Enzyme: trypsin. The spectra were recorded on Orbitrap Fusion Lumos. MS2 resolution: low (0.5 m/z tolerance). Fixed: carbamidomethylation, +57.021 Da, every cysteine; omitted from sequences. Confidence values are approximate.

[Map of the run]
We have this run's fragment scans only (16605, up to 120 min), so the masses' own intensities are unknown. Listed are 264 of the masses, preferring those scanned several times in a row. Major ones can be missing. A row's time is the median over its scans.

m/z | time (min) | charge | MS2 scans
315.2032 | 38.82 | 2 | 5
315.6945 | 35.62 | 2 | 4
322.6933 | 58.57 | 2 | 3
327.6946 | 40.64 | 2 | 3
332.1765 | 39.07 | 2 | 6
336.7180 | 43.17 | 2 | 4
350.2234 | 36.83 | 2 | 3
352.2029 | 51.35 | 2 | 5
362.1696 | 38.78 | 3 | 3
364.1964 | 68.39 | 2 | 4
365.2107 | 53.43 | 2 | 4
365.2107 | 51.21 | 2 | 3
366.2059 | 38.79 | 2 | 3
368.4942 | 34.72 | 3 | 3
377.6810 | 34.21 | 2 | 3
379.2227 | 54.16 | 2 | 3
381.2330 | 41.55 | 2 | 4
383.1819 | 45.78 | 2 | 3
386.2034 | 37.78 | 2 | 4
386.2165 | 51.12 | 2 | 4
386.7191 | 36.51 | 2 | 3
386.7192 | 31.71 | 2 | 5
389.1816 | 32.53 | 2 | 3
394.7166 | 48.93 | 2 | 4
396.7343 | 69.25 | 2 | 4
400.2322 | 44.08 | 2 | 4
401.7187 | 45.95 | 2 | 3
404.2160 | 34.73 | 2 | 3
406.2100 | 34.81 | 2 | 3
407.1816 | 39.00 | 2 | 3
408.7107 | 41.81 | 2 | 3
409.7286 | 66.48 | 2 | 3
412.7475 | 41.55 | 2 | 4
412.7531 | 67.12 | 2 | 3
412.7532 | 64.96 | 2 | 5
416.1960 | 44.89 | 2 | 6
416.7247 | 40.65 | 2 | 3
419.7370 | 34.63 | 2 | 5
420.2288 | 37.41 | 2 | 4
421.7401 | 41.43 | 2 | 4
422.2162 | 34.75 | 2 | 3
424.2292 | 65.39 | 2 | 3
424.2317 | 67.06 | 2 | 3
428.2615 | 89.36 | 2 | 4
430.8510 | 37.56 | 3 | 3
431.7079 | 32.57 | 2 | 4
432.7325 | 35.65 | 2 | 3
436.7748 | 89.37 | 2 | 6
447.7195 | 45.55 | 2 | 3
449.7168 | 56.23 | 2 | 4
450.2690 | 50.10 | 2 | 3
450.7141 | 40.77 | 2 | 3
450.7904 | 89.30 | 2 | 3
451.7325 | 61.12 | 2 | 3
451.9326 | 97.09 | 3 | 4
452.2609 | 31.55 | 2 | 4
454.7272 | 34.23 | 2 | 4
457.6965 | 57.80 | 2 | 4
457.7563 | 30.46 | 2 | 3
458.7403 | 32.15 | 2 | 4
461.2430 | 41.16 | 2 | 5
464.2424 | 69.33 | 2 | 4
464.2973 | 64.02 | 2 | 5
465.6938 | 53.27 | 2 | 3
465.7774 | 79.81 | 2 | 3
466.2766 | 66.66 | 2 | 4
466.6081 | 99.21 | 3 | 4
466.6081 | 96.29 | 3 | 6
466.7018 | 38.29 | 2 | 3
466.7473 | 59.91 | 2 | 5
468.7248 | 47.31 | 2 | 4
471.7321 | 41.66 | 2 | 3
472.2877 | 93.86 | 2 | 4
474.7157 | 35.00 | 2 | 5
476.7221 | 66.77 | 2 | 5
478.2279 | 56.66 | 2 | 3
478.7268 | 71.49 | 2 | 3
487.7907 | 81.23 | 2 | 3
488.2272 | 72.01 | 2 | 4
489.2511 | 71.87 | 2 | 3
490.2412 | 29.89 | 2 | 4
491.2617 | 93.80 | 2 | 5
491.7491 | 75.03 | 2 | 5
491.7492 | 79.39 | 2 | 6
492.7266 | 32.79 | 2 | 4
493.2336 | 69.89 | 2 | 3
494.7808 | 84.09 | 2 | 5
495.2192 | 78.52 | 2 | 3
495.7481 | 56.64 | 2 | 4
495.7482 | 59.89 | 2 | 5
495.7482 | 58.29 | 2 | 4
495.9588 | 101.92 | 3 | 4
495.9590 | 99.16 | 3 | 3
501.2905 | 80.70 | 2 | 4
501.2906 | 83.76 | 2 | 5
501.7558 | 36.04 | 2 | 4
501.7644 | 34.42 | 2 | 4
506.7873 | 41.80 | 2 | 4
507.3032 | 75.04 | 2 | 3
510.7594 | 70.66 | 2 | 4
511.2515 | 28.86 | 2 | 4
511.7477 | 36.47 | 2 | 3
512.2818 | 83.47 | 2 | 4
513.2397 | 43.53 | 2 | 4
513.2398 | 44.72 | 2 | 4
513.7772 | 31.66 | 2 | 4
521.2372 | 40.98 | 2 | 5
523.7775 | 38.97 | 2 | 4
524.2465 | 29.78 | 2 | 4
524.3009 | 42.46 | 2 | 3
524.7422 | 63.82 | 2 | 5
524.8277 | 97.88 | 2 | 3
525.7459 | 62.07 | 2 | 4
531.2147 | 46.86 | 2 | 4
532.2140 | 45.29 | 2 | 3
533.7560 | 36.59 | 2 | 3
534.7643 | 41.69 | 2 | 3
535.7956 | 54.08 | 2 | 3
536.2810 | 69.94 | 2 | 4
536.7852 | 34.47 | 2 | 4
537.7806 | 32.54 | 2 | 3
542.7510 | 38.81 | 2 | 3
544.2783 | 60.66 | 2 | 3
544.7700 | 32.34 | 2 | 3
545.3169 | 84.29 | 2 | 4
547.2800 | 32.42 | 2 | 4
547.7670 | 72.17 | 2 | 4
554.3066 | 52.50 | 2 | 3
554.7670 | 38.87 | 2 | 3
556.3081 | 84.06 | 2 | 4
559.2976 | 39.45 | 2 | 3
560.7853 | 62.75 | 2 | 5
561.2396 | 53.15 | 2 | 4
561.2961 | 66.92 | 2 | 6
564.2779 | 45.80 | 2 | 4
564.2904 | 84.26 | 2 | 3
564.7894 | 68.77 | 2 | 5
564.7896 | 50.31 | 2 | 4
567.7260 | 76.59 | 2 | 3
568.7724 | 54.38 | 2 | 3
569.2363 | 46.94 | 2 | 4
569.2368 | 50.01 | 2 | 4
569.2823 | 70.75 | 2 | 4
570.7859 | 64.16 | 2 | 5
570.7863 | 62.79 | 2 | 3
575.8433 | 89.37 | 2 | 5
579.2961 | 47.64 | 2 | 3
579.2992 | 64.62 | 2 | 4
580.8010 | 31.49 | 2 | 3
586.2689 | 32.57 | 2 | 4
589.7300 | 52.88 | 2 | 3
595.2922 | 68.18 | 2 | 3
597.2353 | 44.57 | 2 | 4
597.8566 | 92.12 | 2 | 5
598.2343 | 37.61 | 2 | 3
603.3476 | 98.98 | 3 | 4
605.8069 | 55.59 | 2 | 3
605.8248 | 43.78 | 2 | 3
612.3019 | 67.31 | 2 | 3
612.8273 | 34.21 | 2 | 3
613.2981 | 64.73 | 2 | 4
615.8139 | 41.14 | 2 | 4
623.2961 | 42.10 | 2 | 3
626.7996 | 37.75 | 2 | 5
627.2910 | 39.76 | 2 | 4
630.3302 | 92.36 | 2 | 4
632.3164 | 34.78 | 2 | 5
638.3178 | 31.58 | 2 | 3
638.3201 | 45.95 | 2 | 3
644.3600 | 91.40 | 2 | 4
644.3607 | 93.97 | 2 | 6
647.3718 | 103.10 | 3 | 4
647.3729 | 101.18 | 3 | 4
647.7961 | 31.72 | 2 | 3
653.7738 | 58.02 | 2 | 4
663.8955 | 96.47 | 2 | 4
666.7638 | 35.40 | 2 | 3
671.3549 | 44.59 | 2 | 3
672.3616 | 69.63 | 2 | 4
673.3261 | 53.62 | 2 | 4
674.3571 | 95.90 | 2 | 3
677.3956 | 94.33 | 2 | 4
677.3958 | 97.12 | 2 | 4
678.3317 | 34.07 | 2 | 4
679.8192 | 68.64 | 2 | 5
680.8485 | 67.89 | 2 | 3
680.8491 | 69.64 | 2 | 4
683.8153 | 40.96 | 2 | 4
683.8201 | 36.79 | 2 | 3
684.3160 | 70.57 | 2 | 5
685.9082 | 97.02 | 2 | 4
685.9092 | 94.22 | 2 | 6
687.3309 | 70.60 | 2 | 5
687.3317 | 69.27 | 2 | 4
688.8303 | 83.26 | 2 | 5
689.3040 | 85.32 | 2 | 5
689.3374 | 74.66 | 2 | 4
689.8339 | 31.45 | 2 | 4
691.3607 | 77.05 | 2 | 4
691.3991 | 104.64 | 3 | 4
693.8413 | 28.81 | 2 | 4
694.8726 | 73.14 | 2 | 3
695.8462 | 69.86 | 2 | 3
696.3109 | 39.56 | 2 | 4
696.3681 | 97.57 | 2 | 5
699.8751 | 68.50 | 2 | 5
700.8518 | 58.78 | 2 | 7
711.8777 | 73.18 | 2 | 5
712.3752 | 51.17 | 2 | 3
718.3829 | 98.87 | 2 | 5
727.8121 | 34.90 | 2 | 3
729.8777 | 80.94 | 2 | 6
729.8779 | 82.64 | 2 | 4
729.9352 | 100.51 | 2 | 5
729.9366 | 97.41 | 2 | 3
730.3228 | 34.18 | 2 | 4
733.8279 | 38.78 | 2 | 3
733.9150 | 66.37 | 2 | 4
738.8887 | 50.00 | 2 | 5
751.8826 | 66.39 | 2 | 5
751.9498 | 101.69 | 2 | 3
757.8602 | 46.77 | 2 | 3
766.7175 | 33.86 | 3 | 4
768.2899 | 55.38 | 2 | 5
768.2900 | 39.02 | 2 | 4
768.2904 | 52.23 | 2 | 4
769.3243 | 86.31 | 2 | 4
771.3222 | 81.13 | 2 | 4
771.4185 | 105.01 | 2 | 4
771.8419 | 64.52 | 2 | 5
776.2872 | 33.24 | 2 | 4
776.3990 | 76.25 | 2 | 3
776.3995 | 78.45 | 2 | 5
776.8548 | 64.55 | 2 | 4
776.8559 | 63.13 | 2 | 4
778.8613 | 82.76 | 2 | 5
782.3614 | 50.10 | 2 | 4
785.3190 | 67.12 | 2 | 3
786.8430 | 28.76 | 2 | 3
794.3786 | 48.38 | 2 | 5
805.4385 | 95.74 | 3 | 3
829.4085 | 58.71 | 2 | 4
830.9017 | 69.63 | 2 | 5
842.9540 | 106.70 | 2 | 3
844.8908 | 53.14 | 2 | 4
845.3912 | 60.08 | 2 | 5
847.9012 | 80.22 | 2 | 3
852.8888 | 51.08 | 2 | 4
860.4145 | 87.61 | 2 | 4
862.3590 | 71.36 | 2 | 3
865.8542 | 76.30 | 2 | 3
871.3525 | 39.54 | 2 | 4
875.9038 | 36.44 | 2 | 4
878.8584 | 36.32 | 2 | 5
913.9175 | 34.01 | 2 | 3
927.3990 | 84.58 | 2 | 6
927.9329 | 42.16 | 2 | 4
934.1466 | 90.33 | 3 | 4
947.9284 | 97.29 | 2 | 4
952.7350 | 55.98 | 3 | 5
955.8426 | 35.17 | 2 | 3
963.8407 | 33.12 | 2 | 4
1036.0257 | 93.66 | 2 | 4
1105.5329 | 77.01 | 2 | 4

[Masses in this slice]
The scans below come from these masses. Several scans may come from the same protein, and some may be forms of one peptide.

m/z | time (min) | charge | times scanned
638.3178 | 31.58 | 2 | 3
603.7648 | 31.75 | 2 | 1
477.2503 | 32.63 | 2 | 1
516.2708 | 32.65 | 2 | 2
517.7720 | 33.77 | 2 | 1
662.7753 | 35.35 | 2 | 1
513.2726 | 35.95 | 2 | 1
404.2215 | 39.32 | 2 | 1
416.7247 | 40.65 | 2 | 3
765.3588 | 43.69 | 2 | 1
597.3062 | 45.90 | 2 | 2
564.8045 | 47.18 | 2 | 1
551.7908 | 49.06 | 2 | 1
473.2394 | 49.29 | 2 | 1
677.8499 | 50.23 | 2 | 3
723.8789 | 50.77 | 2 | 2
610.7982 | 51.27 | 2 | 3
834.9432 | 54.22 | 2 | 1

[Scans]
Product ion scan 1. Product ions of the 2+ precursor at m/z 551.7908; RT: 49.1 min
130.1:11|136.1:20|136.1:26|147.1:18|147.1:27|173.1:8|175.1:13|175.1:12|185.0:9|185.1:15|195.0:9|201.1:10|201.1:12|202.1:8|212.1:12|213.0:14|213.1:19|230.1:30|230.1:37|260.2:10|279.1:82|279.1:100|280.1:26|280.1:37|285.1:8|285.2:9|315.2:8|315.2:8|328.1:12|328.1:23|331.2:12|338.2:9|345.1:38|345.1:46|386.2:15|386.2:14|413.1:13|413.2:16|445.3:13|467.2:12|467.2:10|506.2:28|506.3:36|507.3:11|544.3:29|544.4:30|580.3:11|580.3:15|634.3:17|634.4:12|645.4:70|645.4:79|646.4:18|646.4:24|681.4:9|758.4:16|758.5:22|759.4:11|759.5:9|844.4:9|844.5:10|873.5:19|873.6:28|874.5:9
Peptide candidates:
- DNDLTVNAIK (99%)
Fragment matches: 147.1 (y1); 260.2 (y2); 331.2 (y3); 445.3 (y4); 544.4 (y5); 645.4 (y6); 758.5 (y7); 873.6 (y8); 230.1 (b2); 345.1 (b3); 130.1 (y1-NH3); 212.1 (b2-H2O); 213.1 (b2-NH3); 328.1 (b3-NH3); 646.4 (y6 M+1); 759.4 (y7 M+1); 874.5 (y8 M+1)

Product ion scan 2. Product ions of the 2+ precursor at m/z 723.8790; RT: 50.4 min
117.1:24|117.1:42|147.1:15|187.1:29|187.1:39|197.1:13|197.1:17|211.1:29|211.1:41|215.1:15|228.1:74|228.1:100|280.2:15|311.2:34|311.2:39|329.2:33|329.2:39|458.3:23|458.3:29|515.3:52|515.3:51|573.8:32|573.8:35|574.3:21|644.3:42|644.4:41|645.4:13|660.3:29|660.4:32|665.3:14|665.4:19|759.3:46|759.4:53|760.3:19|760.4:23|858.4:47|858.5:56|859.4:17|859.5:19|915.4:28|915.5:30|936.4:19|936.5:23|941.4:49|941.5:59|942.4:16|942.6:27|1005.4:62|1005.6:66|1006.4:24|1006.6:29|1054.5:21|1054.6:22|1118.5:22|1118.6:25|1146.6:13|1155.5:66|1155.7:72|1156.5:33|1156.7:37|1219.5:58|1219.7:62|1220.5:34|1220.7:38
Peptide candidates:
- VQTIM(ox)VDEGPTLK (99%)
Fragment matches: 147.1 (y1); 458.3 (y4); 515.3 (y5); 644.3 (y6); 759.4 (y7); 858.5 (y8); 1005.6 (y9); 1118.6 (y10); 1219.7 (y11); 228.1 (b2); 329.2 (b3); 665.4 (y12-H2O^2); 211.1 (b2-NH3); 311.2 (b3-H2O); 915.4 (b8-NH3); 760.3 (y7 M+1); 859.4 (y8 M+1); 1006.4 (y9 M+1); 1220.5 (y11 M+1)

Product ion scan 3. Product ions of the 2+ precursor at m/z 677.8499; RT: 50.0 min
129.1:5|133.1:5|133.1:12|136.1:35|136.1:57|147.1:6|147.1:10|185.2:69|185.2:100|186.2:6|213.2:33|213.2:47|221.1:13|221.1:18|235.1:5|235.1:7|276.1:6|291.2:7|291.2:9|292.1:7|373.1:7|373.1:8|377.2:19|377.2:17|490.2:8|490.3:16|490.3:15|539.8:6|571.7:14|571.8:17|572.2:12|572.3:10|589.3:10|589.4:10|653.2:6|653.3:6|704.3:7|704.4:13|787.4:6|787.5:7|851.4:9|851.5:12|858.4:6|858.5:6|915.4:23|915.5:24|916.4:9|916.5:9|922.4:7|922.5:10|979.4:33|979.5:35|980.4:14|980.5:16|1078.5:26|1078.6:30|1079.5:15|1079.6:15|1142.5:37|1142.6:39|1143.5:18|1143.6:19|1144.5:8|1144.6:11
Peptide candidates:
- IVYGAM(ox)DVITEK (99%)
Fragment matches: 147.1 (y1); 276.1 (y2); 377.2 (y3); 490.3 (y4); 589.4 (y5); 704.4 (y6); 851.5 (y7); 922.5 (y8); 979.5 (y9); 1142.6 (y10); 571.8 (y10^2); 213.2 (b2); 129.1 (y1-H2O); 185.2 (a2); 136.1 (imm. Y); 980.4 (y9 M+1); 1143.5 (y10 M+1)

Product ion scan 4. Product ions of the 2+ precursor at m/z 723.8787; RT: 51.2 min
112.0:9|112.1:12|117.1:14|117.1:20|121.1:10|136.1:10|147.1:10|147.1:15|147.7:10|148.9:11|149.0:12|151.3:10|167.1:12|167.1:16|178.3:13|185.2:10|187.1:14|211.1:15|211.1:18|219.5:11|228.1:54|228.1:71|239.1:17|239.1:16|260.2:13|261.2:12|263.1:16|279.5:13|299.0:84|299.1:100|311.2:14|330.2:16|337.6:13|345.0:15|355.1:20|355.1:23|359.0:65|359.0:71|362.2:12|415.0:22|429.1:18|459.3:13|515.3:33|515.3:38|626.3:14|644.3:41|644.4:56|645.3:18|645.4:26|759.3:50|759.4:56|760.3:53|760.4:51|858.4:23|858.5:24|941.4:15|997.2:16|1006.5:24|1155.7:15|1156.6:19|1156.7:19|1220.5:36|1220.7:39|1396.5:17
The same precursor as scan 2. Recurring here: scan 2's b2, y1, y5, y6, y7 and y8.
Peptide candidates:
- VQTIM(ox)VDEGPTLK (90%)
Fragment matches: 147.1 (y1); 260.2 (y2); 515.3 (y5); 644.4 (y6); 759.4 (y7); 858.5 (y8); 228.1 (b2); 626.3 (y6-H2O); 211.1 (b2-NH3); 311.2 (b3-H2O); 645.3 (y6 M+1)

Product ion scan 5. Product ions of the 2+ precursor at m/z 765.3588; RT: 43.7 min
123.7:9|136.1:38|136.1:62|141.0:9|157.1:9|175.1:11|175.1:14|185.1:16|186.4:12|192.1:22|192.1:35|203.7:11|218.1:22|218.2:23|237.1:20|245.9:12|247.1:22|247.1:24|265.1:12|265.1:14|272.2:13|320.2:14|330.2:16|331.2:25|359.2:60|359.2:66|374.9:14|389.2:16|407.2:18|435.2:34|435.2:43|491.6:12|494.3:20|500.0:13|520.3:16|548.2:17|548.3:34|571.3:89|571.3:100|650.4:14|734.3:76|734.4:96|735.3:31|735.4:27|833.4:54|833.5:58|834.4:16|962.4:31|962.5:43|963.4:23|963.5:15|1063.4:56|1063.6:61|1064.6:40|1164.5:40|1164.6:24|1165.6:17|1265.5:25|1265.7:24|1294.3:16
Peptide candidates:
- YTTTTEVYPDSPR (99%)
Fragment matches: 175.1 (y1); 272.2 (y2); 359.2 (y3); 571.3 (y5); 734.4 (y6); 833.5 (y7); 962.5 (y8); 1063.6 (y9); 1164.5 (y10); 1265.5 (y11); 265.1 (b2); 157.1 (y1-H2O); 247.1 (b2-H2O); 237.1 (a2); 735.3 (y6 M+1); 834.4 (y7 M+1); 963.4 (y8 M+1); 1064.6 (y9 M+1)

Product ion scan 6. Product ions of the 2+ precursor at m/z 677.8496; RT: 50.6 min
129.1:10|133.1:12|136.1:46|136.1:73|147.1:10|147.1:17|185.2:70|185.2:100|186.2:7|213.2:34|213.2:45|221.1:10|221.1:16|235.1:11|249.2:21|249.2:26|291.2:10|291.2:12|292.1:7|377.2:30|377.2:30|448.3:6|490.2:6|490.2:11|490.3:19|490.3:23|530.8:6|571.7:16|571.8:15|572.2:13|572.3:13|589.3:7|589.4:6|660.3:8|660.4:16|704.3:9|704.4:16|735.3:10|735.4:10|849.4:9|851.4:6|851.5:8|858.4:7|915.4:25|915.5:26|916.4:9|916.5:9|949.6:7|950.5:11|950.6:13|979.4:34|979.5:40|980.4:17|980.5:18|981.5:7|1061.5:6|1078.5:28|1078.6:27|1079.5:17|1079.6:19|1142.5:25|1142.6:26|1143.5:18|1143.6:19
The same precursor as scan 3. Shared peaks include that scan's y3, y4, y5, y6, y7, y9, y10 and y10^2.
Peptide candidates:
- IVYGAM(ox)DVITEK (99%)
Fragment matches: 147.1 (y1); 377.2 (y3); 490.3 (y4); 589.3 (y5); 704.4 (y6); 851.5 (y7); 979.5 (y9); 1142.6 (y10); 571.7 (y10^2); 213.2 (b2); 129.1 (y1-H2O); 1061.5 (b10-H2O); 185.2 (a2); 950.5 (a9); 136.1 (imm. Y); 980.4 (y9 M+1); 1143.5 (y10 M+1)

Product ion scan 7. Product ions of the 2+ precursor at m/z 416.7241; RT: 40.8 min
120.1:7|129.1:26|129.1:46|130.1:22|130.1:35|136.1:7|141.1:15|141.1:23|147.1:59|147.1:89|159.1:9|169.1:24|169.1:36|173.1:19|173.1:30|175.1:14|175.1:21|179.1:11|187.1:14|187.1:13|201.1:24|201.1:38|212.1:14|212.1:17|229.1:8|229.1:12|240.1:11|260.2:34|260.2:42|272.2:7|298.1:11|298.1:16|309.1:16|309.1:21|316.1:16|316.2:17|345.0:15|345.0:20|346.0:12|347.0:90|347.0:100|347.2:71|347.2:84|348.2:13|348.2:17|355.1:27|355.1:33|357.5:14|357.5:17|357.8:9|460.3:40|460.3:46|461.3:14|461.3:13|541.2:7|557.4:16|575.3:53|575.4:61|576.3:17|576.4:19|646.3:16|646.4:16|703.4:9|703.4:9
Peptide candidates:
- EGADLSLK (99%)
Fragment matches: 147.1 (y1); 260.2 (y2); 347.2 (y3); 460.3 (y4); 575.4 (y5); 646.4 (y6); 703.4 (y7); 187.1 (b2); 129.1 (y1-H2O); 557.4 (y5-H2O); 169.1 (b2-H2O); 240.1 (b3-H2O); 355.1 (b4-H2O); 159.1 (a2); 461.3 (y4 M+1); 576.3 (y5 M+1)

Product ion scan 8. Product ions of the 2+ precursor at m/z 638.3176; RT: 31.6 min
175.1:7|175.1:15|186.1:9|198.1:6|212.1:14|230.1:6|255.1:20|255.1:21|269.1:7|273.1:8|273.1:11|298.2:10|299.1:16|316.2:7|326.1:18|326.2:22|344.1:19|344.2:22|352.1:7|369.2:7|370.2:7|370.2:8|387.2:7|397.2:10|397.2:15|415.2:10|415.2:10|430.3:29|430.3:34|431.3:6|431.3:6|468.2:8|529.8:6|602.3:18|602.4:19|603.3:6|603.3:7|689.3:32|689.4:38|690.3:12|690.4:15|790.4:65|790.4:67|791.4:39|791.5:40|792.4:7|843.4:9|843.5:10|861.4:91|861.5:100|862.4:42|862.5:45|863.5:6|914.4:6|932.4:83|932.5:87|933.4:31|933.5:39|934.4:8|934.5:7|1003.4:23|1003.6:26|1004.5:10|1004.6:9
Peptide candidates:
- AGGSAAATSGDALAR (99%)
Fragment matches: 175.1 (y1); 430.3 (y4); 602.4 (y6); 689.4 (y7); 790.4 (y8); 861.5 (y9); 932.5 (y10); 1003.6 (y11); 186.1 (b3); 273.1 (b4); 344.2 (b5); 415.2 (b6); 843.5 (y9-H2O); 914.4 (y10-H2O); 255.1 (b4-H2O); 326.2 (b5-H2O); 397.2 (b6-H2O); 468.2 (b7-H2O); 316.2 (a5); 387.2 (a6); 603.3 (y6 M+1); 690.3 (y7 M+1); 791.4 (y8 M+1); 862.4 (y9 M+1); 933.4 (y10 M+1); 1004.5 (y11 M+1)

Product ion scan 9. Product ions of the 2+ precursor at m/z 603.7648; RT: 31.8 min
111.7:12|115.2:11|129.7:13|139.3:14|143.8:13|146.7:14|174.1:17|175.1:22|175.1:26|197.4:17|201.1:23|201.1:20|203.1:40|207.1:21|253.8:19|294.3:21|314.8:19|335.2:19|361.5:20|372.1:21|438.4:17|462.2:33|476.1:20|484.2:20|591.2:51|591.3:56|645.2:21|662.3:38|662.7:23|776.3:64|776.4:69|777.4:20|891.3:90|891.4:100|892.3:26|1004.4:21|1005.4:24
Peptide candidates:
- SDLDNAESAER (99%)
Fragment matches: 462.2 (y4); 591.3 (y5); 662.3 (y6); 776.4 (y7); 891.4 (y8); 1004.4 (y9); 203.1 (b2); 645.2 (y6-NH3); 175.1 (y1 or a2); 777.4 (y7 M+1); 892.3 (y8 M+1)

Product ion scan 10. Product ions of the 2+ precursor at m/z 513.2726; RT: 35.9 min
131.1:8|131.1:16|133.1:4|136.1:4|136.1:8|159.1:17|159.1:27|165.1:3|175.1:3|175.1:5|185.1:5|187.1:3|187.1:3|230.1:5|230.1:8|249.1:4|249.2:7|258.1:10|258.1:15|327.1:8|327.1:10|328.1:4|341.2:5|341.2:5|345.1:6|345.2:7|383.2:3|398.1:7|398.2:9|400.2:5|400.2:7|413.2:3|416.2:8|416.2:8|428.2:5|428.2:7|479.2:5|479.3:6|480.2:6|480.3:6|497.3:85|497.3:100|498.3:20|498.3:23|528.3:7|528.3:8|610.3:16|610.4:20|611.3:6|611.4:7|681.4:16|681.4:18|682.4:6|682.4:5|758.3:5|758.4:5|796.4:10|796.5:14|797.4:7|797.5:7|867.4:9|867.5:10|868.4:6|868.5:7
Peptide candidates:
- SAADALPPGAR (99%)
Fragment matches: 175.1 (y1); 400.2 (y4); 497.3 (y5); 249.2 (y5^2); 610.4 (y6); 681.4 (y7); 341.2 (y7^2); 796.5 (y8); 867.5 (y9); 159.1 (b2); 230.1 (b3); 345.2 (b4); 416.2 (b5); 383.2 (y4-NH3); 479.3 (y5-H2O); 480.2 (y5-NH3); 327.1 (b4-H2O); 398.2 (b5-H2O); 131.1 (a2); 498.3 (y5 M+1); 611.3 (y6 M+1); 682.4 (y7 M+1); 797.4 (y8 M+1); 868.4 (y9 M+1)

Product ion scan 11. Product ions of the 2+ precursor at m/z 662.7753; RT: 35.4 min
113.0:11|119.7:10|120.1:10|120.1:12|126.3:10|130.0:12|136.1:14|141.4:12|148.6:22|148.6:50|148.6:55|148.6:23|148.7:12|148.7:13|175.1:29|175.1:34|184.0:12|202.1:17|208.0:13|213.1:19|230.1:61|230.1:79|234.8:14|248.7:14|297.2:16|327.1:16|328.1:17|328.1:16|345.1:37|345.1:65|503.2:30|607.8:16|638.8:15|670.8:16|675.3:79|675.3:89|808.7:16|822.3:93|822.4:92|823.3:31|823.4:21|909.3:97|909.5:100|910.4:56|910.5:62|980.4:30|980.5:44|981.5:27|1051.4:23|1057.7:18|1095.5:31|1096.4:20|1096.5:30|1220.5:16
Peptide candidates:
- NDDASFGDQAER (99%)
Fragment matches: 175.1 (y1); 503.2 (y4); 675.3 (y6); 822.4 (y7); 909.5 (y8); 980.5 (y9); 1095.5 (y10); 230.1 (b2); 345.1 (b3); 213.1 (b2-NH3); 327.1 (b3-H2O); 328.1 (b3-NH3); 202.1 (a2); 120.1 (imm. F); 823.3 (y7 M+1); 910.4 (y8 M+1); 981.5 (y9 M+1); 1096.4 (y10 M+1)

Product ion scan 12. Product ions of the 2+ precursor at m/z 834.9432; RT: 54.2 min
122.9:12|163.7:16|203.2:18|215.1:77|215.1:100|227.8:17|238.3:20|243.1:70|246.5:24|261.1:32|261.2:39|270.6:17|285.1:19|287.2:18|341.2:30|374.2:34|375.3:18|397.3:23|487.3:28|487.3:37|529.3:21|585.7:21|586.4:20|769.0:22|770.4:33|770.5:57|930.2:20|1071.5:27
Peptide candidates:
- EIVANAGDEPSVIINK (99%)
Fragment matches: 261.2 (y2); 374.2 (y3); 487.3 (y4); 586.4 (y5); 770.5 (y7); 1071.5 (y10); 243.1 (b2); 215.1 (a2)

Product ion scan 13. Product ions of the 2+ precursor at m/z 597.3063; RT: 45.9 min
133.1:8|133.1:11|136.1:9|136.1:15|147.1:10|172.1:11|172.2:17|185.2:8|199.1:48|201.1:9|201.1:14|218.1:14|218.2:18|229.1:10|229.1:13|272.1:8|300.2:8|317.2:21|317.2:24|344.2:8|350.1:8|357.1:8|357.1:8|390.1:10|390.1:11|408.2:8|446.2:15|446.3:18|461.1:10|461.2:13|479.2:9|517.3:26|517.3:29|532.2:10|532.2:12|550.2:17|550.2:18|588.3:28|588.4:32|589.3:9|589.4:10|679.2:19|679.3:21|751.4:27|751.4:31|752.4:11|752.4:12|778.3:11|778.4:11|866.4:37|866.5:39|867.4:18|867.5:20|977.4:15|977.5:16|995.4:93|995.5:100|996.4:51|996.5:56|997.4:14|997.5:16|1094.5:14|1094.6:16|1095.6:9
Peptide candidates:
- VVEDYAAEVAK (99%)
Fragment matches: 147.1 (y1); 218.2 (y2); 317.2 (y3); 446.3 (y4); 517.3 (y5); 751.4 (y7); 866.5 (y8); 995.5 (y9); 1094.6 (y10); 199.1 (b2); 201.1 (y2-NH3); 300.2 (a3 or y3-NH3); 136.1 (imm. Y); 752.4 (y7 M+1); 867.4 (y8 M+1); 996.4 (y9 M+1); 1095.6 (y10 M+1)

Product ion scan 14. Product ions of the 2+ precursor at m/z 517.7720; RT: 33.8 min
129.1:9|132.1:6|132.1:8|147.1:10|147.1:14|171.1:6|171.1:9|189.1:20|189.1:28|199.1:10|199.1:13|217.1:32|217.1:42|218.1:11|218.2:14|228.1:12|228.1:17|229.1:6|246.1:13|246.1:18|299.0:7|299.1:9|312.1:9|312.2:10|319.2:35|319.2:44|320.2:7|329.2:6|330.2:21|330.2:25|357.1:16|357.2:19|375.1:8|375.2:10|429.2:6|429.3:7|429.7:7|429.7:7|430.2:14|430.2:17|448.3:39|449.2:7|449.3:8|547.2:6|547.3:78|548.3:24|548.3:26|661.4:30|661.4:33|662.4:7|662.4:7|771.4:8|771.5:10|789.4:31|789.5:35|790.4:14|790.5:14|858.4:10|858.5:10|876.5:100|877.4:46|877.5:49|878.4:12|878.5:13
Peptide candidates:
- SASEIVETAK (99%)
Fragment matches: 147.1 (y1); 319.2 (y3); 448.3 (y4); 547.3 (y5); 789.5 (y7); 876.5 (y8); 246.1 (b3); 375.2 (b4); 129.1 (y1-H2O); 430.2 (y4-H2O); 771.5 (y7-H2O); 858.5 (y8-H2O); 429.7 (y8-H2O^2); 228.1 (b3-H2O); 357.2 (b4-H2O); 218.1 (y2 or a3); 449.2 (y4 M+1); 548.3 (y5 M+1); 790.4 (y7 M+1); 877.4 (y8 M+1)

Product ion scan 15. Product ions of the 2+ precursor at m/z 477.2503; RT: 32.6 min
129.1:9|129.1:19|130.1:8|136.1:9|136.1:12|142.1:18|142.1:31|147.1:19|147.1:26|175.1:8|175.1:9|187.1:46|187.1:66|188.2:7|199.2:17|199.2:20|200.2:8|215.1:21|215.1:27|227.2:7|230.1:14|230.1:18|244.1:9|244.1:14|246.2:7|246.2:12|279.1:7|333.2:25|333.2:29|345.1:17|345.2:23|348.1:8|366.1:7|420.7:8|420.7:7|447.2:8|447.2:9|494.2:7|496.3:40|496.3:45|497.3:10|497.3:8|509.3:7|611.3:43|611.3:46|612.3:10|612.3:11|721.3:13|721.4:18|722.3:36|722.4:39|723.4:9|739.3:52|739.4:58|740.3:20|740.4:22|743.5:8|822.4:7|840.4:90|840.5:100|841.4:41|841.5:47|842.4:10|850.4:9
Peptide candidates:
- ITQDYSVK (99%)
Fragment matches: 147.1 (y1); 246.2 (y2); 333.2 (y3); 496.3 (y4); 611.3 (y5); 739.4 (y6); 840.5 (y7); 420.7 (y7^2); 215.1 (b2); 129.1 (y1-H2O); 721.4 (y6-H2O); 822.4 (y7-H2O); 187.1 (a2); 136.1 (imm. Y); 497.3 (y4 M+1); 612.3 (y5 M+1); 740.3 (y6 M+1); 841.4 (y7 M+1)

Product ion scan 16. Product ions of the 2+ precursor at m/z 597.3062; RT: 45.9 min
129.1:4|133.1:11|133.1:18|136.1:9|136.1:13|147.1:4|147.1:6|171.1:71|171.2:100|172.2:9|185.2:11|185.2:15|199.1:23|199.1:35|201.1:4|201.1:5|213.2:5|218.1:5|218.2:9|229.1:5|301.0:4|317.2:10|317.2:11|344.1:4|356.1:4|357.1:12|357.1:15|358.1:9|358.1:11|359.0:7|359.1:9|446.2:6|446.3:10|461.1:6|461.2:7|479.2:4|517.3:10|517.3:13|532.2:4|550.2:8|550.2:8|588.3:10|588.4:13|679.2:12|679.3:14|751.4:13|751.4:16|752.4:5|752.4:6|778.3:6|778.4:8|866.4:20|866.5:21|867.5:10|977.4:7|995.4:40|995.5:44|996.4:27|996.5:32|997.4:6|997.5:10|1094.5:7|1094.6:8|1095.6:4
Same precursor as scan 13 and at about the same time. Shared peaks include that scan's y2, y3, y4, y5, y7, y8, y9 and y10.
Peptide candidates:
- VVEDYAAEVAK (99%)
Fragment matches: 147.1 (y1); 218.2 (y2); 317.2 (y3); 446.3 (y4); 517.3 (y5); 751.4 (y7); 866.5 (y8); 995.5 (y9); 1094.6 (y10); 199.1 (b2); 129.1 (y1-H2O); 201.1 (y2-NH3); 977.4 (y9-H2O); 171.2 (a2); 136.1 (imm. Y); 752.4 (y7 M+1); 867.5 (y8 M+1); 996.4 (y9 M+1); 1095.6 (y10 M+1)

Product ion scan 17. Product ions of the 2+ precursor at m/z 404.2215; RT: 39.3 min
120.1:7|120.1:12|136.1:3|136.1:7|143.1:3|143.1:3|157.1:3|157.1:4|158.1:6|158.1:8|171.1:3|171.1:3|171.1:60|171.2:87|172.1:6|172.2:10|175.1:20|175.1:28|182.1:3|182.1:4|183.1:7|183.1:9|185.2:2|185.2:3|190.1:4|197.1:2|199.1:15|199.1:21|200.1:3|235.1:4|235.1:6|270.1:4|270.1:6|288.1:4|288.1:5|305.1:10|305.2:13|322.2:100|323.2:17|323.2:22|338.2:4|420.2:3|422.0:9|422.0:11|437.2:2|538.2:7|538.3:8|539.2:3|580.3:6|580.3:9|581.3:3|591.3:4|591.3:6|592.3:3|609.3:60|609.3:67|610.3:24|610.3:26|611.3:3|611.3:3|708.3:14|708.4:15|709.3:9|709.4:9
Peptide candidates:
- VVATDFR (99%)
Fragment matches: 175.1 (y1); 322.2 (y2); 437.2 (y3); 538.3 (y4); 609.3 (y5); 708.4 (y6); 199.1 (b2); 270.1 (b3); 157.1 (y1-H2O); 158.1 (y1-NH3); 420.2 (y3-NH3); 591.3 (y5-H2O); 171.2 (a2); 305.1 (y2-NH3 or y5^2); 120.1 (imm. F); 539.2 (y4 M+1); 610.3 (y5 M+1); 709.3 (y6 M+1)

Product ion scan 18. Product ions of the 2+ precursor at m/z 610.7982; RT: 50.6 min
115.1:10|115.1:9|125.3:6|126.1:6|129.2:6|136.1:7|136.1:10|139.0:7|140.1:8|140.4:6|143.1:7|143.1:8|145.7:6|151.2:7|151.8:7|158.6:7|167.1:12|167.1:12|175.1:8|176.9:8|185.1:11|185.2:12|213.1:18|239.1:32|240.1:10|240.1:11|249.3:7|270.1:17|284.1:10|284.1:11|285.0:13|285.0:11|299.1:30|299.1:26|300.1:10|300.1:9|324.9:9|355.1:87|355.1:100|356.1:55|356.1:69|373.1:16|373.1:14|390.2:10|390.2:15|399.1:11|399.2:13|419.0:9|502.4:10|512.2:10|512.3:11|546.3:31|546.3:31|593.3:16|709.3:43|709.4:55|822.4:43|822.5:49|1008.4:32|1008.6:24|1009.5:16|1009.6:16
Peptide candidates:
- DPGELYGVGGTR (99%)
Fragment matches: 175.1 (y1); 390.2 (y4); 546.3 (y6); 709.4 (y7); 355.1 (y7^2); 822.5 (y8); 1008.4 (y10); 213.1 (b2); 270.1 (b3); 399.2 (b4); 512.3 (b5); 373.1 (y4-NH3); 185.2 (a2); 136.1 (imm. Y)

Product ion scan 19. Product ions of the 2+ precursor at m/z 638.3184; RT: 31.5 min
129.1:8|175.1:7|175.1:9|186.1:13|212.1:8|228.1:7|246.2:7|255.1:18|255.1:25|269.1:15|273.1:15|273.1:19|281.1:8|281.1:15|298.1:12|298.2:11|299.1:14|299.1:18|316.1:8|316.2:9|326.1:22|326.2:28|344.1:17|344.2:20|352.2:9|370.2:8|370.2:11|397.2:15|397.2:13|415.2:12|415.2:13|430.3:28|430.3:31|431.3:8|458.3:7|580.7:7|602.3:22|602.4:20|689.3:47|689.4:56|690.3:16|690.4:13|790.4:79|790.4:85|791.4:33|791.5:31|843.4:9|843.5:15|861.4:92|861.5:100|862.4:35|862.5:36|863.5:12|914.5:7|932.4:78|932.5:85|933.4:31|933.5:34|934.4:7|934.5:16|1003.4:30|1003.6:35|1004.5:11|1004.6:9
Same precursor as scan 8 and at about the same time. The peaks in common include that scan's y1, y4, y6, y7, y8, y9, y10 and y11.
Peptide candidates:
- AGGSAAATSGDALAR (99%)
Fragment matches: 175.1 (y1); 246.2 (y2); 430.3 (y4); 602.3 (y6); 689.4 (y7); 790.4 (y8); 861.5 (y9); 932.5 (y10); 1003.6 (y11); 129.1 (b2); 186.1 (b3); 273.1 (b4); 344.2 (b5); 415.2 (b6); 228.1 (y2-H2O); 843.5 (y9-H2O); 914.5 (y10-H2O); 255.1 (b4-H2O); 326.2 (b5-H2O); 397.2 (b6-H2O); 316.2 (a5); 690.3 (y7 M+1); 791.4 (y8 M+1); 862.4 (y9 M+1); 933.4 (y10 M+1); 1004.5 (y11 M+1)

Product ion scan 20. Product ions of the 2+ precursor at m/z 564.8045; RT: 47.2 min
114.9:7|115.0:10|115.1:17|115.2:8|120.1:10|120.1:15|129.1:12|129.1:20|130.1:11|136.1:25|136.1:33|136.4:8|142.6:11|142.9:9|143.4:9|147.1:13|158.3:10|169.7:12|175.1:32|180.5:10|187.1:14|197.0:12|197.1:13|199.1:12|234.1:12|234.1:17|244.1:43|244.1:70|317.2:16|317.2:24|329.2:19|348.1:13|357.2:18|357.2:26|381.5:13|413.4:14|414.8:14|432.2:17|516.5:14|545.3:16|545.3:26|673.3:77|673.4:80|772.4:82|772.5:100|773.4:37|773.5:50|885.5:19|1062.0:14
Peptide candidates:
- GGEIVQIDAAR (99%)
Fragment matches: 175.1 (y1); 317.2 (y3); 432.2 (y4); 545.3 (y5); 673.4 (y6); 772.5 (y7); 885.5 (y8); 115.1 (b2); 244.1 (b3); 357.2 (b4); 329.2 (a4); 773.4 (y7 M+1)

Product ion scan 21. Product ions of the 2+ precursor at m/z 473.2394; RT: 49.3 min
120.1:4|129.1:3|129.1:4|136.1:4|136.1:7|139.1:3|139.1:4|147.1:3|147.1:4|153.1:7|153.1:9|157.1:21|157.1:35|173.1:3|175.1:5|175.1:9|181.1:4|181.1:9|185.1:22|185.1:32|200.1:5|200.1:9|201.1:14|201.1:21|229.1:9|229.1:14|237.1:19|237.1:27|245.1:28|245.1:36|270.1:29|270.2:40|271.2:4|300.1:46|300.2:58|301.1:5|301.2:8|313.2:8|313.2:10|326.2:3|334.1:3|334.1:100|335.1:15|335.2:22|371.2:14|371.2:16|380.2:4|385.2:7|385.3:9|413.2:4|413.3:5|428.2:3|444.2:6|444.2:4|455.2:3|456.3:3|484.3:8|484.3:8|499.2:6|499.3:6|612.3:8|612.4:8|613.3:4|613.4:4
Peptide candidates:
- IADIAQPM(ox)A (99%)
Fragment matches: 237.1 (y2); 334.1 (y3); 185.1 (b2); 300.2 (b3); 413.3 (b4); 484.3 (b5); 612.4 (b6); 444.2 (y4-H2O); 157.1 (a2); 385.3 (a4); 613.3 (b6 M+1)

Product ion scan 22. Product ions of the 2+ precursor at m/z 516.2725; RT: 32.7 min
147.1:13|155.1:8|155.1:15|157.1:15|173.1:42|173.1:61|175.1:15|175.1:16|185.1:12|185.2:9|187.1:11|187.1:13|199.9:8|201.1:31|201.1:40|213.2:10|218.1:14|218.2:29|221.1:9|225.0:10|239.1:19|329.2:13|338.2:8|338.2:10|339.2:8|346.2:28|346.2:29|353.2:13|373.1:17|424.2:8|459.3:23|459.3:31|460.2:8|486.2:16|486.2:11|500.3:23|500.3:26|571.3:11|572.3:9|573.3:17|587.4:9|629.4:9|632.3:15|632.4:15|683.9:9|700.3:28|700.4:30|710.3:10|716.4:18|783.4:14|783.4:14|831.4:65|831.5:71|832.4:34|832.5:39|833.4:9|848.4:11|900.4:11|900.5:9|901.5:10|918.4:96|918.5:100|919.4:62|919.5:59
Peptide candidates:
- LSDEQLQAK (98%)
Fragment matches: 147.1 (y1); 218.2 (y2); 346.2 (y3); 459.3 (y4); 587.4 (y5); 716.4 (y6); 831.5 (y7); 918.5 (y8); 201.1 (b2); 573.3 (b5); 199.9 (y2-H2O); 329.2 (y3-NH3); 900.5 (y8-H2O); 173.1 (a2); 460.2 (y4 M+1); 832.4 (y7 M+1); 919.4 (y8 M+1)

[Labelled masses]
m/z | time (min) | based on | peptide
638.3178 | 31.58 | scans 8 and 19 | AGGSAAATSGDALAR
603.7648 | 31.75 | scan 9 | SDLDNAESAER
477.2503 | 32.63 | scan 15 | ITQDYSVK
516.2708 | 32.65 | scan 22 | LSDEQLQAK
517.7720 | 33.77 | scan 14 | SASEIVETAK
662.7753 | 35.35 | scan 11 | NDDASFGDQAER
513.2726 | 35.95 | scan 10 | SAADALPPGAR
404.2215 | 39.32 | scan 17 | VVATDFR
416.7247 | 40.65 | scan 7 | EGADLSLK
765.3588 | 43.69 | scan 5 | YTTTTEVYPDSPR
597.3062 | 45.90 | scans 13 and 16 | VVEDYAAEVAK
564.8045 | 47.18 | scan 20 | GGEIVQIDAAR
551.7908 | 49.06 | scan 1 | DNDLTVNAIK
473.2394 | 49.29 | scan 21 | IADIAQPM(ox)A
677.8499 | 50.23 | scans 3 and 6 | IVYGAM(ox)DVITEK
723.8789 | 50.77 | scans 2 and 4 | VQTIM(ox)VDEGPTLK
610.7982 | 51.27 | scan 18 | DPGELYGVGGTR
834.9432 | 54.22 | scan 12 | EIVANAGDEPSVIINK